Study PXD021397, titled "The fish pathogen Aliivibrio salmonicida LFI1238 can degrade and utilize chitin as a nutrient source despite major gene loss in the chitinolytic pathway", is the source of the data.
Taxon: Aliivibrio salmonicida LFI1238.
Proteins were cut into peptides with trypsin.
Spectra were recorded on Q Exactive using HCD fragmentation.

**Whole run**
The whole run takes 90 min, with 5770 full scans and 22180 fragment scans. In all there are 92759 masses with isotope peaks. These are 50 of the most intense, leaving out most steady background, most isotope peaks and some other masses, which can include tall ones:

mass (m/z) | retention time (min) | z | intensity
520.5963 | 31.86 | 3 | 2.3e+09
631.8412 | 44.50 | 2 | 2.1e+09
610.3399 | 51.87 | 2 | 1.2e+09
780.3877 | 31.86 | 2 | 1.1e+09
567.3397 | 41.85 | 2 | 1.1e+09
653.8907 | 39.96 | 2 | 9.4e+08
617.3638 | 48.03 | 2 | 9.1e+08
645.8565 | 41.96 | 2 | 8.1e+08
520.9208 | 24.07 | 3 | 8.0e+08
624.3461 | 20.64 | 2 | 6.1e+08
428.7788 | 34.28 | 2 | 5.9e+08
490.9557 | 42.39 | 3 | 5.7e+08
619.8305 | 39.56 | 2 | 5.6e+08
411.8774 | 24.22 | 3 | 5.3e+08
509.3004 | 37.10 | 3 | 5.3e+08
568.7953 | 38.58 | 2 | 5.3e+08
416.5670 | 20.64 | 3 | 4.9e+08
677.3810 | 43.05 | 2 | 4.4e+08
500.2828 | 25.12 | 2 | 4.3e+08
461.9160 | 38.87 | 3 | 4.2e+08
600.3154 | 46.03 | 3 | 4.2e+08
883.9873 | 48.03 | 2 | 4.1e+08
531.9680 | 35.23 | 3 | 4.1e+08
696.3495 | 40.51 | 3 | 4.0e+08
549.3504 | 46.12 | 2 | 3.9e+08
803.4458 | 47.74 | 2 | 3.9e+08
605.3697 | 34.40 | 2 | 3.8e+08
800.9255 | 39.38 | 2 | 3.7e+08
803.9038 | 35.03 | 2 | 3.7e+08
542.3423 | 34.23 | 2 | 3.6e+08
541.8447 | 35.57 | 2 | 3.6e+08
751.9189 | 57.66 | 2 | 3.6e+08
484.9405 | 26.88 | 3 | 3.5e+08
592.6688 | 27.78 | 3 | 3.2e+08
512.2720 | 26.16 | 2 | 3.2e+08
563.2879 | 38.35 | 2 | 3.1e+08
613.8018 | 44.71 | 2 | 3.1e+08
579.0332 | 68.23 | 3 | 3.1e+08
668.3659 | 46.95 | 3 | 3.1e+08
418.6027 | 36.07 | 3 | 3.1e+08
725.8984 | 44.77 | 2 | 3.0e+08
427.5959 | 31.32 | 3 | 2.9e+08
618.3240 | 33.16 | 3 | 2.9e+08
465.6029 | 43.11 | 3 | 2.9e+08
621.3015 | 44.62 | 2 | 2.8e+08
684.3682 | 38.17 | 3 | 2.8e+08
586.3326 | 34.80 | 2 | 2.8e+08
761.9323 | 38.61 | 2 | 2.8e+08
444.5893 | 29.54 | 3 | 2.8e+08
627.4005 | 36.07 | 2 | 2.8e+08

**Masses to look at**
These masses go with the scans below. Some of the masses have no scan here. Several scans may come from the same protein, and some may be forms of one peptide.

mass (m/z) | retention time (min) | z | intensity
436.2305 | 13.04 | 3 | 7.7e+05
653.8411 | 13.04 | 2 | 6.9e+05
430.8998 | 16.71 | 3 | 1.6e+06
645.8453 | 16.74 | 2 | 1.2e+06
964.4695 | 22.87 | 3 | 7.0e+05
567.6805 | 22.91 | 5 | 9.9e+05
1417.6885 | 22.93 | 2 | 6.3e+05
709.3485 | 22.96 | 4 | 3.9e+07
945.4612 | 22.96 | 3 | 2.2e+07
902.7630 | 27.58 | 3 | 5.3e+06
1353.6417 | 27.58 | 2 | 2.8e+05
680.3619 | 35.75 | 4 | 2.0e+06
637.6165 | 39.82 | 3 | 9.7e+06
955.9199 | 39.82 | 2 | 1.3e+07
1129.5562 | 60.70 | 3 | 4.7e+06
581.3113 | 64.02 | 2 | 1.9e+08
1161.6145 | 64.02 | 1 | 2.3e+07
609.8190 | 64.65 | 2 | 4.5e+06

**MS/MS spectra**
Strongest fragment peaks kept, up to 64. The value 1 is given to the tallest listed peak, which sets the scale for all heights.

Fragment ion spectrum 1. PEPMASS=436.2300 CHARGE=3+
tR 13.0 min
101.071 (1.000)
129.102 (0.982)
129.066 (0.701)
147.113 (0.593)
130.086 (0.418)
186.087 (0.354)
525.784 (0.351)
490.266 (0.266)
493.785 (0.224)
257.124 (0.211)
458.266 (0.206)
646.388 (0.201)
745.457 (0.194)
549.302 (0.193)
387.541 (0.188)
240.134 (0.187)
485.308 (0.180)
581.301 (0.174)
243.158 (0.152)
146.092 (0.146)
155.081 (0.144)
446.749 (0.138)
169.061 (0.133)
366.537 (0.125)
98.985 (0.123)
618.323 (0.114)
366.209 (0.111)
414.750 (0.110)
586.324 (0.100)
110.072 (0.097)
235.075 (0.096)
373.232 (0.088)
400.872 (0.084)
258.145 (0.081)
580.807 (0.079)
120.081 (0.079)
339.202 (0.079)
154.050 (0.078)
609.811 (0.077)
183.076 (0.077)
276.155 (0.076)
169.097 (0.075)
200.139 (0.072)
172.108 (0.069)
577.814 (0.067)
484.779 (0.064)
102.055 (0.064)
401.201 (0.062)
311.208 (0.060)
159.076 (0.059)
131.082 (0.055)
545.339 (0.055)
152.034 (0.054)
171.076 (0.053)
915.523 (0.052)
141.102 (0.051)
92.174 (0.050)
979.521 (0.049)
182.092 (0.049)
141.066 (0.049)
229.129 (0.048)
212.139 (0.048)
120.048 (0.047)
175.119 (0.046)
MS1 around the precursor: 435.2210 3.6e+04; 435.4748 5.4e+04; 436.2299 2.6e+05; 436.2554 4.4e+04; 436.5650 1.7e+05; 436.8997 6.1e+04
Leading candidate: AGQASM(+15.99)VTRLEK, 0.99
Assigned peaks: a2 = 101.071 | E immonium = 102.055 | b2 = 129.066 | y1-H2O = 129.102 | y1-NH3 = 130.086 | int. AS-CO = 131.082 | int. AS-H2O = 141.066 | y1 = 147.113 | int. AS = 159.076 | int. GQ = 186.087 | a3 = 229.129 | int. SM(+15.99) = 235.075 | b3 = 257.124 | y2-H2O = 258.145 | y2 = 276.155 | y6 2+ = 373.232 | y7-CH4SO 2+ = 414.750 | y7 2+ = 446.749 | y8-CH4SO 2+ = 458.266 | y8 2+ = 490.266 | y9-CH4SO 2+ = 493.785 | y9 2+ = 525.784 | y4 = 545.339 | y10-H2O 2+ = 580.807 | y10-NH3 2+ = 581.301 | y11-CH4SO 2+ = 586.324 | y11-NH3 2+ = 609.811 | y11 2+ = 618.323 | y5 = 646.388 | y6 = 745.457 | y8-CH4SO = 915.523 | y8 = 979.521

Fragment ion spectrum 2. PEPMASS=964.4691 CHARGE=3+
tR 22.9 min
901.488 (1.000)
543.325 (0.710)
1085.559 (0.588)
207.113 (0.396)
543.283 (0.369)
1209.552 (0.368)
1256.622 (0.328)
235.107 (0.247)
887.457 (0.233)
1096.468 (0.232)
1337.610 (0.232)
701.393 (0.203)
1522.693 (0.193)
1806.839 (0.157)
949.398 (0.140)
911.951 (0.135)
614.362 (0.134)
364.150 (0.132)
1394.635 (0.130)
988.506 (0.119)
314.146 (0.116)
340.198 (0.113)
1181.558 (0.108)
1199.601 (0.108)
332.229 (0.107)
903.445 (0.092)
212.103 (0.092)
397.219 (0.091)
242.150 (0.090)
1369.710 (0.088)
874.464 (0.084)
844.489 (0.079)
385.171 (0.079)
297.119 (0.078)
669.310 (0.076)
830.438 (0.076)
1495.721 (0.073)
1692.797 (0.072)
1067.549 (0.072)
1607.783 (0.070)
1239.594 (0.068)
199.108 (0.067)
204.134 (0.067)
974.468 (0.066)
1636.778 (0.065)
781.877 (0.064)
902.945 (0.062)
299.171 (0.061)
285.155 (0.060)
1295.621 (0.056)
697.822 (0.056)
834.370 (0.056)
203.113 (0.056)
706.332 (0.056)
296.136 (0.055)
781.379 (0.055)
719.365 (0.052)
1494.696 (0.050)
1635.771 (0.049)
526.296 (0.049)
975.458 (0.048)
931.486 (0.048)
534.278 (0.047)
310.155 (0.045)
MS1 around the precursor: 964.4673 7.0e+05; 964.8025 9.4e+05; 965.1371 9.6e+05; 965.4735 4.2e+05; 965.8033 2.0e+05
Leading candidate: AYEAENRDFLQGQIGNPTGESAPNKK(+57.02), 0.40; alternatively AYEAENRDFLQGQIGNPTGESAPNK(+57.02)K, 0.35
Same sequence; the site is what is uncertain.
Assigned peaks under the best match: int. PT = 199.108 | y1 = 204.134 | a2 = 207.113 | int. NP = 212.103 | b2 = 235.107 | int. LQ = 242.150 | int. IGN = 285.155 | y5-NH3 2+ = 299.171 | int. QGQ = 314.146 | y2 = 332.229 | int. PNK = 340.198 | b3 = 364.150 | int. PTGE = 385.171 | y4-NH3 = 526.296 | y10-H2O 2+ = 534.278 | y10 2+ = 543.283 | y4 = 543.325 | y5 = 614.362 | b11 2+ = 669.310 | b12 2+ = 697.822 | y6 = 701.393 | y7 = 830.438 | b7 = 834.370 | y8 = 887.457 | b8 = 949.398 | y9 = 988.506 | y10-H2O = 1067.549 | y10 = 1085.559 | b9 = 1096.468 | a10 = 1181.558 | y11 = 1199.601 | b10 = 1209.552 | y12-NH3 = 1239.594 | y12 = 1256.622 | b11 = 1337.610 | y13 = 1369.710 | b12 = 1394.635 | a13 = 1494.696 | b13 = 1522.693 | a14 = 1607.783 | b14 = 1635.771 | b14 isotope = 1636.778 | b15 = 1692.797 | b16 = 1806.839

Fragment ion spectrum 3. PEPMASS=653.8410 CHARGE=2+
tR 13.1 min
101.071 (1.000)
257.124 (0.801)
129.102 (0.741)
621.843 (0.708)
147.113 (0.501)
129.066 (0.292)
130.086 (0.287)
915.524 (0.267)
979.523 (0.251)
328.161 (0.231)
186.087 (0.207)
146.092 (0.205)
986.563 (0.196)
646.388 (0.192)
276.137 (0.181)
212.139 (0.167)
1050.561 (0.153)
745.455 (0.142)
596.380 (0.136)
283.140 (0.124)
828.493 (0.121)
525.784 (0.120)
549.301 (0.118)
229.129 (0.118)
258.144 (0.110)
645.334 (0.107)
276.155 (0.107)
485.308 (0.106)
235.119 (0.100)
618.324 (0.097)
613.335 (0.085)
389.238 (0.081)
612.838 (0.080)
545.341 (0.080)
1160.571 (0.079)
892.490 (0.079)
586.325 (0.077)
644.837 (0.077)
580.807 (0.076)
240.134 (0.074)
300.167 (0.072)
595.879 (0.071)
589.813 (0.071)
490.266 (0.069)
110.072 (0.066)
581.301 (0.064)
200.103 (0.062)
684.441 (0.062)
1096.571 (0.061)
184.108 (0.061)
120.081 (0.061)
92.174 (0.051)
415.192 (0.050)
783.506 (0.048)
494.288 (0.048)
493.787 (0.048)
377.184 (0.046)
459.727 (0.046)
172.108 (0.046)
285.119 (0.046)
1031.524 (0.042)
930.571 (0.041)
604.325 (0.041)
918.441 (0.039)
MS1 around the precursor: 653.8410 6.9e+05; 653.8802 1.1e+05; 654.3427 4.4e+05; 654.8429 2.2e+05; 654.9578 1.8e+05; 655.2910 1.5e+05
Same neutral mass as scan 1, in a different charge state and at about the same time. Recurring here: scan 1's y2, y4, y5, y6, y8, y8 2+, y9 2+ and y11 2+.
Leading candidate: AGQASM(+15.99)VTRLEK, 0.99
Assigned peaks: a2 = 101.071 | b2 = 129.066 | y1-H2O = 129.102 | y1-NH3 = 130.086 | y1 = 147.113 | int. QA-CO = 172.108 | int. GQ = 186.087 | int. QA = 200.103 | a3 = 229.129 | b3 = 257.124 | y2-H2O = 258.144 | y2 = 276.155 | a4 = 300.167 | b4 = 328.161 | y3 = 389.238 | b5 = 415.192 | b9 2+ = 459.727 | y8 2+ = 490.266 | y9-CH4SO 2+ = 493.787 | y9-CH4SO 2+ isotope = 494.288 | y9 2+ = 525.784 | y4 = 545.341 | y10-H2O 2+ = 580.807 | y10-NH3 2+ = 581.301 | y11-CH4SO 2+ = 586.325 | y10 2+ = 589.813 | y11 2+ = 618.324 | precursor-CH4SO 2+ = 621.843 | precursor-H2O 2+ = 644.837 | precursor-NH3 2+ = 645.334 | y5 = 646.388 | y6 = 745.455 | y7-CH4SO = 828.493 | y7 = 892.490 | y8-CH4SO = 915.524 | b9 = 918.441 | y8 = 979.523 | y9-CH4SO = 986.563 | b10 = 1031.524 | y9 = 1050.561 | b11-CH4SO = 1096.571 | b11 = 1160.571

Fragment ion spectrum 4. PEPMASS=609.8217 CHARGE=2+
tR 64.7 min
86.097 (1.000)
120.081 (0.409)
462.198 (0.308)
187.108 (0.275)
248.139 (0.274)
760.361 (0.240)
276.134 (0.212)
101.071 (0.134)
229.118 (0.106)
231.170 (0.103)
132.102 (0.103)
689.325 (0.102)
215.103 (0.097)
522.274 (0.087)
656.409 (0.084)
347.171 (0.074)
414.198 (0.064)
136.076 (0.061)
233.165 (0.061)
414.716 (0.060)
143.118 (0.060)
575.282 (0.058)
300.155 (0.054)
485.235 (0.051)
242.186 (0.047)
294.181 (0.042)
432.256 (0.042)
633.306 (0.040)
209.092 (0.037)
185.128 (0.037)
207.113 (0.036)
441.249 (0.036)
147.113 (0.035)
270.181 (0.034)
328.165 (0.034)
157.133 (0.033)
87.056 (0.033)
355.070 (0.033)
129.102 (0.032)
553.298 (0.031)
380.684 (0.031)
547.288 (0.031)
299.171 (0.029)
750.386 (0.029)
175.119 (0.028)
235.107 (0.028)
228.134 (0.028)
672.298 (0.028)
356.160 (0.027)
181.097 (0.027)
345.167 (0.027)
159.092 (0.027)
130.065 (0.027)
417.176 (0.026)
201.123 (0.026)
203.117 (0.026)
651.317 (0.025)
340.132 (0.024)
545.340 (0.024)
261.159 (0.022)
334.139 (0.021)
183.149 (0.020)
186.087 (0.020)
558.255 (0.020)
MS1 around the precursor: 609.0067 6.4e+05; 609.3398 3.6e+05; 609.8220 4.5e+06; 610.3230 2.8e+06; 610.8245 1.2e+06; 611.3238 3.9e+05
Leading candidate: (+57.02)-AFADLNAIDVL, 0.70
Assigned peaks: L/I immonium = 86.097 | N immonium = 87.056 | a1 = 101.071 | F immonium = 120.081 | y1 = 132.102 | int. AI-CO = 157.133 | int. AI = 185.128 | int. NA = 186.087 | int. DV-CO = 187.108 | int. DL-CO = 201.123 | int. DV = 215.103 | int. LN = 228.134 | int. DL = 229.118 | y2 = 231.170 | a2 = 248.139 | b2 = 276.134 | int. LNA = 299.171 | int. ADL = 300.155 | int. FAD = 334.139 | b3 = 347.171 | int. ADLN = 414.198 | b4 = 462.198 | a5 = 547.288 | b5 = 575.282 | b6-NH3 = 672.298 | b6 = 689.325 | b7 = 760.361

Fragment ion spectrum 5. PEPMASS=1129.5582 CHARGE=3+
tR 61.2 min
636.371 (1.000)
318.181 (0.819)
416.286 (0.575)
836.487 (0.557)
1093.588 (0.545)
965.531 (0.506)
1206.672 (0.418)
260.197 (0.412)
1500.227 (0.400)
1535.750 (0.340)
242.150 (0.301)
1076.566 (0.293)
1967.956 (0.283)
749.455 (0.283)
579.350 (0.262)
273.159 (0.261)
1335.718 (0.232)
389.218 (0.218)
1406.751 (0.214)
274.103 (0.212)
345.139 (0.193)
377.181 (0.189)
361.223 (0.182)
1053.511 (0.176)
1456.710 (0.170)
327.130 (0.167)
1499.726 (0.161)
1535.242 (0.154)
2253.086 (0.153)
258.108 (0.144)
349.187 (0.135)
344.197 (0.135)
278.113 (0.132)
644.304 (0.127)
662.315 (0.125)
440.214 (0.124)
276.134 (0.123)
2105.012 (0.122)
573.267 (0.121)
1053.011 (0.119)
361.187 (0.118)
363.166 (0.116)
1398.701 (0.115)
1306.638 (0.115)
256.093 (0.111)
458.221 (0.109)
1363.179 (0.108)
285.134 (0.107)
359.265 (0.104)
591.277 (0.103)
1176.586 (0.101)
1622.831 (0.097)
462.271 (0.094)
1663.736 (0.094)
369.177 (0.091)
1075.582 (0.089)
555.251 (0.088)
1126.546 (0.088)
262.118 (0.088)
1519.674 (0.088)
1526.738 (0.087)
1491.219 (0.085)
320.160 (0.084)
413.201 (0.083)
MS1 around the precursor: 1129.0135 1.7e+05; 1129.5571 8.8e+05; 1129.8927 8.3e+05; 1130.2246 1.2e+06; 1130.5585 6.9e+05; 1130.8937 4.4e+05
Leading candidate: FGIASDALNFVFHGGSGSSEAEIQESIGYGVIK, 0.99
Assigned peaks: int. IQ = 242.150 | int. ASD-H2O = 256.093 | int. QE = 258.108 | y2 = 260.197 | int. NF = 262.118 | int. ASD = 274.103 | int. GYG = 278.113 | int. FH = 285.134 | b3 = 318.181 | int. YGV = 320.160 | int. QES-H2O = 327.130 | int. QES = 345.139 | y3 = 359.265 | int. NFV = 361.187 | a4 = 361.223 | int. GYGV = 377.181 | b4 = 389.218 | y4 = 416.286 | int. IQES = 458.221 | b6-H2O = 573.267 | y5 = 579.350 | b6 = 591.277 | y6 = 636.371 | b7-H2O = 644.304 | b7 = 662.315 | y7 = 749.455 | y8 = 836.487 | y9 = 965.531 | y21 2+ = 1053.011 | y21 2+ isotope = 1053.511 | y10-H2O = 1075.582 | y10-NH3 = 1076.566 | y10 = 1093.588 | y22 2+ = 1126.546 | y11 = 1206.672 | y25 2+ = 1306.638 | y12 = 1335.718 | y26 2+ = 1363.179 | y27 2+ = 1398.701 | y13 = 1406.751 | y29-NH3 2+ = 1491.219 | y29 2+ = 1499.726 | y29 2+ isotope = 1500.227 | y30-NH3 2+ = 1526.738 | y30 2+ = 1535.242 | y30 2+ isotope = 1535.750 | y15 = 1622.831 | y20 = 1967.956 | y21 = 2105.012

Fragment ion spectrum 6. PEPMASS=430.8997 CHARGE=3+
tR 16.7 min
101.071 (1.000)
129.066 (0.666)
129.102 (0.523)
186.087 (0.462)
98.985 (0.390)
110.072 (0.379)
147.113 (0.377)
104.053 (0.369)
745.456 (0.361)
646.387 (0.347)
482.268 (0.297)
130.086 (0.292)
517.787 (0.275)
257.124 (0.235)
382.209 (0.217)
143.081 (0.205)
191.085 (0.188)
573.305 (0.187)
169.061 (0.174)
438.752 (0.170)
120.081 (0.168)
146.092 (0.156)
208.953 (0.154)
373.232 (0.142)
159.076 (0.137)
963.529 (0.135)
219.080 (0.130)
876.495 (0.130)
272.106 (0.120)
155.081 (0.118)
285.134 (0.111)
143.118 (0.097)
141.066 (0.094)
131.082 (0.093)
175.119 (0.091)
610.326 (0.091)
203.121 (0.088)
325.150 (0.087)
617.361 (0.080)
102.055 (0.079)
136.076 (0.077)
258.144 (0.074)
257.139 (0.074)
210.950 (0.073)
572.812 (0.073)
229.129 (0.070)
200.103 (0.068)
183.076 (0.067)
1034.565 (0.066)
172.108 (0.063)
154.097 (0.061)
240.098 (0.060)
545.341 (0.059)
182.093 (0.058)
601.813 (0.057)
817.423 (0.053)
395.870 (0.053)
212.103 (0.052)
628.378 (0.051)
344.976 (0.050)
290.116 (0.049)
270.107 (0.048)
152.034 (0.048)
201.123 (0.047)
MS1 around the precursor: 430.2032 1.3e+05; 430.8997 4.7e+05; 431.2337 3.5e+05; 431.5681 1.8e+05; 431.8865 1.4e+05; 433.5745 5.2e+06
Compared with scan 3, this peptide measures about 15.99 Da lighter. The peaks in common include that scan's b2, b3, y1, y4, y5 and y6. Moved by the same mass, divided by the ion's charge: that scan's y7 to 876.495, y8 to 963.529, y8 2+ to 482.268, y9 to 1034.565, y9 2+ to 517.787.
Leading candidate: AGQASMVTRLEK, 0.99
Assigned peaks: a2 = 101.071 | E immonium = 102.055 | M immonium = 104.053 | b2 = 129.066 | y1-H2O = 129.102 | y1-NH3 = 130.086 | int. AS-CO = 131.082 | int. AS-H2O = 141.066 | y1 = 147.113 | int. AS = 159.076 | int. QA-CO = 172.108 | int. GQ = 186.087 | int. SM-CO = 191.085 | int. QA = 200.103 | int. VT = 201.123 | int. SM = 219.080 | a3 = 229.129 | b3-NH3 = 240.098 | b3 = 257.124 | y2-H2O = 258.144 | int. ASM-H2O = 272.106 | int. ASM = 290.116 | y6 2+ = 373.232 | y7 2+ = 438.752 | y8 2+ = 482.268 | y9 2+ = 517.787 | y4 = 545.341 | y10-H2O 2+ = 572.812 | y10-NH3 2+ = 573.305 | y11-NH3 2+ = 601.813 | y11 2+ = 610.326 | y5-H2O = 628.378 | y5 = 646.387 | y6 = 745.456 | y7 = 876.495 | y8 = 963.529 | y9 = 1034.565

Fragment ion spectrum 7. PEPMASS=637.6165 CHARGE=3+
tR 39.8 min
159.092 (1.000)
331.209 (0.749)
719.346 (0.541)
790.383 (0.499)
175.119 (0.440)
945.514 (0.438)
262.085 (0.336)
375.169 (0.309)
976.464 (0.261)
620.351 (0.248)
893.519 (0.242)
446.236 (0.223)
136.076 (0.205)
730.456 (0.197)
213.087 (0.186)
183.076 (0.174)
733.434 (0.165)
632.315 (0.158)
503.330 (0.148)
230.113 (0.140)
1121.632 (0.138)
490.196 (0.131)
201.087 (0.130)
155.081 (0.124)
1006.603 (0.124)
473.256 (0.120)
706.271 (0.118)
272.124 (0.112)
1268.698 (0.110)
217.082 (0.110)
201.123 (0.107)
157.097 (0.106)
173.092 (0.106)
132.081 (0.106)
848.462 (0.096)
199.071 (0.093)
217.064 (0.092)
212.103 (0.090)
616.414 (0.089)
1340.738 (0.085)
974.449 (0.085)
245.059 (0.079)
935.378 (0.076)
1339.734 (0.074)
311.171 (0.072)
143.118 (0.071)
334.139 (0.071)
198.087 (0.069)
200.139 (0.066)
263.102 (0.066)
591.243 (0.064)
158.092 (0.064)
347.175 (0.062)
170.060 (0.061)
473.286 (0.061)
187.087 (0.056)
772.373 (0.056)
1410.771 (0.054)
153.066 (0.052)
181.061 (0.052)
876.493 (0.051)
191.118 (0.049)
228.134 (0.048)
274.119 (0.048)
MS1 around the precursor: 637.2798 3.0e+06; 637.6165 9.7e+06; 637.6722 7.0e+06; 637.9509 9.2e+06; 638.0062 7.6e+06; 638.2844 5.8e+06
Leading candidate: M(+15.99)NIDTDTQWASWDGVR, 0.99
Assigned peaks: y1-NH3 = 158.092 | W immonium = 159.092 | y1 = 175.119 | b2-CH4SO = 198.087 | int. DT-H2O = 199.071 | int. NI-CO = 200.139 | int. TQ-H2O = 212.103 | int. DT = 217.082 | int. NI = 228.134 | int. TQ = 230.113 | b2-NH3 = 245.059 | b2 = 262.085 | int. SW = 274.119 | b3-CH4SO = 311.171 | y3 = 331.209 | a3 = 347.175 | b3 = 375.169 | y4 = 446.236 | b4 = 490.196 | b5 = 591.243 | y5 = 632.315 | b6 = 706.271 | y6 = 719.346 | y7-H2O = 772.373 | y7 = 790.383 | b8 = 935.378 | y8 = 976.464
Looks chimeric with: VGDTQAAFDIYNLSLKR, charge 3, m/z 637.67; its peaks: b2 = 157.097 | b3 = 272.124 | y4 = 503.330 | y5 = 616.414 | y6 = 730.456 | y7 = 893.519 | y8 = 1006.603 | y9 = 1121.632 | y10 = 1268.698 | y11 = 1339.734 | y12 = 1410.771

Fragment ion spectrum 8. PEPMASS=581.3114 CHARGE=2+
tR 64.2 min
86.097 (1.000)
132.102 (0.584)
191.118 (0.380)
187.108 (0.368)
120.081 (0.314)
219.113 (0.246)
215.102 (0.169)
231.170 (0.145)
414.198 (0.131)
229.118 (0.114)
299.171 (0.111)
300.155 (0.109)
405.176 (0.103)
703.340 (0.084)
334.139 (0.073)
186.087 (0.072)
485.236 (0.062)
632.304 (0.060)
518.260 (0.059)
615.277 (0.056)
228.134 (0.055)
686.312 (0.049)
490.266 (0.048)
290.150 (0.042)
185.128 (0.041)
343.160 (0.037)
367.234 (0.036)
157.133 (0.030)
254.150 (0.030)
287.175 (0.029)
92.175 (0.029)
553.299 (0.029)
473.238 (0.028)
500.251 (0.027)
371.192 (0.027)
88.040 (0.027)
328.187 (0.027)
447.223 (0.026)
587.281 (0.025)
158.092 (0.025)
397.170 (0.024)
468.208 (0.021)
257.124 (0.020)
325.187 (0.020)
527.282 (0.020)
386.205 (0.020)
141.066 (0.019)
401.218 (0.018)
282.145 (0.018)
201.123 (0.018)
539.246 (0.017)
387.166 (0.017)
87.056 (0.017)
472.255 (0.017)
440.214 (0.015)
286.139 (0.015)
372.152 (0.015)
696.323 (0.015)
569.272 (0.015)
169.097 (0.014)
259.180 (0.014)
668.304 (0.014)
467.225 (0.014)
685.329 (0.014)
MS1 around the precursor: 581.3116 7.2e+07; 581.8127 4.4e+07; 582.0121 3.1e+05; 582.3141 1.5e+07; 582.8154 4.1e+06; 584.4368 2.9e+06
Leading candidate: AFADLNAIDVL, 0.99
Assigned peaks: L/I immonium = 86.097 | N immonium = 87.056 | D immonium = 88.040 | F immonium = 120.081 | y1 = 132.102 | int. AI-CO = 157.133 | int. NA-CO = 158.092 | int. AI = 185.128 | int. NA = 186.087 | int. DV-CO = 187.108 | a2 = 191.118 | int. DL-CO = 201.123 | int. DV = 215.102 | b2 = 219.113 | int. LN = 228.134 | int. DL = 229.118 | y2 = 231.170 | b3 = 290.150 | int. LNA = 299.171 | int. ADL = 300.155 | y3-H2O = 328.187 | int. FAD = 334.139 | int. DLN = 343.160 | b4-H2O = 387.166 | b4 = 405.176 | int. ADLN = 414.198 | int. FADL = 447.223 | a5 = 490.266 | b5-H2O = 500.251 | b5 = 518.260 | b6-NH3 = 615.277 | b6 = 632.304 | b7-H2O = 685.329 | b7-NH3 = 686.312 | b7 = 703.340

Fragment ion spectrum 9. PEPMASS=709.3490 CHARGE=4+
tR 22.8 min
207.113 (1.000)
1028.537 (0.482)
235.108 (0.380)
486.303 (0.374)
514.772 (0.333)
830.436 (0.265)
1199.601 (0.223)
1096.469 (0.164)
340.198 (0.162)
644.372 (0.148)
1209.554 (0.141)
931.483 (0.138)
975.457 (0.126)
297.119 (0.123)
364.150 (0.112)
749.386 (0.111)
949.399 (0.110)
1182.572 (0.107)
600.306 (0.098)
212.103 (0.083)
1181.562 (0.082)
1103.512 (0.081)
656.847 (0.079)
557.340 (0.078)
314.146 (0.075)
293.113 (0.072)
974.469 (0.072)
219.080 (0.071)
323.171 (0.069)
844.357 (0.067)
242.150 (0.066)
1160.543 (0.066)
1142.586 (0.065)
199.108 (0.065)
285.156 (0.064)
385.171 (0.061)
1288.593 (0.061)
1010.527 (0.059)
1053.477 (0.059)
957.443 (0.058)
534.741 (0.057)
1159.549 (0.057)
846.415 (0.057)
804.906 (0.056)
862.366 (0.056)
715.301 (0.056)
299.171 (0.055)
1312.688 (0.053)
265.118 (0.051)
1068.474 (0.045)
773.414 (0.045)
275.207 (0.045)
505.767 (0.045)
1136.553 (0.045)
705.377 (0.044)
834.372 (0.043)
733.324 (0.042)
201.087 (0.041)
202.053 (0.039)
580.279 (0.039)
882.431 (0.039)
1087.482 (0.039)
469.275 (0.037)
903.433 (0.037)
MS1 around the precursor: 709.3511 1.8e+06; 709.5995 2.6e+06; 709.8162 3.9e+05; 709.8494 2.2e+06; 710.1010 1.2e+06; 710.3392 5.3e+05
Leading candidate: AYEAENRDFLQGQIGNPTGESAPNKK, 0.99
Assigned peaks: int. PT = 199.108 | int. EA = 201.087 | a2 = 207.113 | int. NP = 212.103 | b2 = 235.108 | int. LQ = 242.150 | int. YE-CO = 265.118 | y2 = 275.207 | int. IGN = 285.156 | int. YE = 293.113 | int. LQG = 299.171 | int. QGQ = 314.146 | int. PNK = 340.198 | b3 = 364.150 | int. PTGE = 385.171 | y4-NH3 = 469.275 | y4 = 486.303 | y10-H2O 2+ = 505.767 | y10 2+ = 514.772 | y5 = 557.340 | y12 2+ = 600.306 | y6 = 644.372 | y13 2+ = 656.847 | y15 2+ = 749.386 | y7 = 773.414 | y16-NH3 2+ = 804.906 | y8 = 830.436 | b7 = 834.372 | y9 = 931.483 | b8 = 949.399 | y10-H2O = 1010.527 | y10 = 1028.537 | a9 = 1068.474 | b9 = 1096.469 | y11 = 1142.586 | a10 = 1181.562 | y12-NH3 = 1182.572 | y12 = 1199.601 | b10 = 1209.554 | y13 = 1312.688

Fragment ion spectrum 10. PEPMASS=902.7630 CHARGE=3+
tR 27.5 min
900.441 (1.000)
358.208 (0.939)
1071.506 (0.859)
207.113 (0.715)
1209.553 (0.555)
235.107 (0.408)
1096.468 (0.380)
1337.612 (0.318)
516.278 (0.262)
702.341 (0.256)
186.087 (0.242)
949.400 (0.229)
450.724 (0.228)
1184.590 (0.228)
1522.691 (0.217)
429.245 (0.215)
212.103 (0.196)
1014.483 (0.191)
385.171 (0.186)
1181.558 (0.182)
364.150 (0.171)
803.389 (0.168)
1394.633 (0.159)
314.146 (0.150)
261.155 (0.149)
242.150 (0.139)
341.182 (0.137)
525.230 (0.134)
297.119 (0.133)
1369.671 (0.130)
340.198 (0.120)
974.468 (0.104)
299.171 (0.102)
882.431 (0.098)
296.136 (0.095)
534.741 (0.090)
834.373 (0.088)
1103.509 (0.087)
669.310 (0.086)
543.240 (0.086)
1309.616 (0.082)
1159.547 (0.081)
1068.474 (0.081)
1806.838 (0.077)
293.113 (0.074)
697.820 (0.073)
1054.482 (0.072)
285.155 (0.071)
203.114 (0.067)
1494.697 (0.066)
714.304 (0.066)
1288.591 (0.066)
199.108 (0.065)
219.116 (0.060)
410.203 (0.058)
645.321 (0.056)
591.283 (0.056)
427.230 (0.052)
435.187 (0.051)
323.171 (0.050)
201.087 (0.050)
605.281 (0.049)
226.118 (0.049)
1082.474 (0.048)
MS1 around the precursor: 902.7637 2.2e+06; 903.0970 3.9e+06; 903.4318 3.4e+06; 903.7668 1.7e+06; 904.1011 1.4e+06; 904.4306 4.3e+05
Compared with scan 9, this peptide measures about 128.10 Da lighter. Shared peaks include scan 9's b2, b3, b7, b8, b9 and b10. Shifted by that mass: scan 9's y4 to 358.208 (y3 here), y5 to 429.245 (y4 here), y6 to 516.278 (y5 here), y7 to 645.321 (y6 here), y8 to 702.341 (y7 here).
Leading candidate: AYEAENRDFLQGQIGNPTGESAPNK, 0.99
Assigned peaks: int. QG = 186.087 | int. PT = 199.108 | int. EA = 201.087 | a2 = 207.113 | int. NP = 212.103 | b2 = 235.107 | int. LQ = 242.150 | y2 = 261.155 | int. IGN = 285.155 | int. YE = 293.113 | int. LQG = 299.171 | int. QGQ = 314.146 | y3-H2O = 340.198 | y3-NH3 = 341.182 | y3 = 358.208 | b3 = 364.150 | int. PTGE = 385.171 | int. LQGQ = 427.230 | y4 = 429.245 | b4 = 435.187 | y9 2+ = 450.724 | y5 = 516.278 | int. PTGESA = 543.240 | b10 2+ = 605.281 | y6 = 645.321 | b11 2+ = 669.310 | b12 2+ = 697.820 | y7 = 702.341 | y8 = 803.389 | b7 = 834.373 | y9-H2O = 882.431 | y9 = 900.441 | b8 = 949.400 | y10 = 1014.483 | y11-NH3 = 1054.482 | a9 = 1068.474 | y11 = 1071.506 | b9 = 1096.468 | a10 = 1181.558 | y12 = 1184.590 | b10 = 1209.553 | y24-NH3 2+ = 1309.616 | b11 = 1337.612 | y14 = 1369.671 | b12 = 1394.633 | a13 = 1494.697 | b13 = 1522.691 | b16 = 1806.838

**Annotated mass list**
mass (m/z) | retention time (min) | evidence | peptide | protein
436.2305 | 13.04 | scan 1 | AGQASM(+15.99)VTRLEK | fbaA
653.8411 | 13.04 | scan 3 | AGQASM(+15.99)VTRLEK | fbaA
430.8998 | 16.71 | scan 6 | AGQASMVTRLEK | fbaA
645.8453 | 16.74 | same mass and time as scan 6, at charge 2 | AGQASMVTRLEK | fbaA
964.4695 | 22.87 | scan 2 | AYEAENRDFLQGQIGNPTGESAPNKK(+57.02) (only a guess) | fbaA, if the peptide is right
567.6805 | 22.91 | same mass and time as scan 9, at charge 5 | AYEAENRDFLQGQIGNPTGESAPNKK | fbaA
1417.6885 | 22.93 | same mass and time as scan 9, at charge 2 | AYEAENRDFLQGQIGNPTGESAPNKK | fbaA
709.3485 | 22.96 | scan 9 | AYEAENRDFLQGQIGNPTGESAPNKK | fbaA
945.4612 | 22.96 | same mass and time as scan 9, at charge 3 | AYEAENRDFLQGQIGNPTGESAPNKK | fbaA
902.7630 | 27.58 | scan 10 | AYEAENRDFLQGQIGNPTGESAPNK | fbaA
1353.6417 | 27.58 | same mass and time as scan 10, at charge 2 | AYEAENRDFLQGQIGNPTGESAPNK | fbaA
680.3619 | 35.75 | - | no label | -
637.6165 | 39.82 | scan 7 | M(+15.99)NIDTDTQWASWDGVR | fbaA
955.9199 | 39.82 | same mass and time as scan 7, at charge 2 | M(+15.99)NIDTDTQWASWDGVR | fbaA
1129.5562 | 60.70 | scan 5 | FGIASDALNFVFHGGSGSSEAEIQESIGYGVIK | fbaA
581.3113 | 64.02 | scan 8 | AFADLNAIDVL | fbaA
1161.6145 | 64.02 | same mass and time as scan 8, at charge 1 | AFADLNAIDVL | fbaA
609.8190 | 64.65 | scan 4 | (+57.02)-AFADLNAIDVL (uncertain) | fbaA, if the peptide is right

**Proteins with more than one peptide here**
- Scans 1, 3, 5, 6, 7, 8, 9 and 10: 6 peptides of Fructose-bisphosphate aldolase (fbaA, B6EMW3). These scans cover residues 252-326 and 336-358 of its 358 residues. Scans 2 and 4 may belong here too.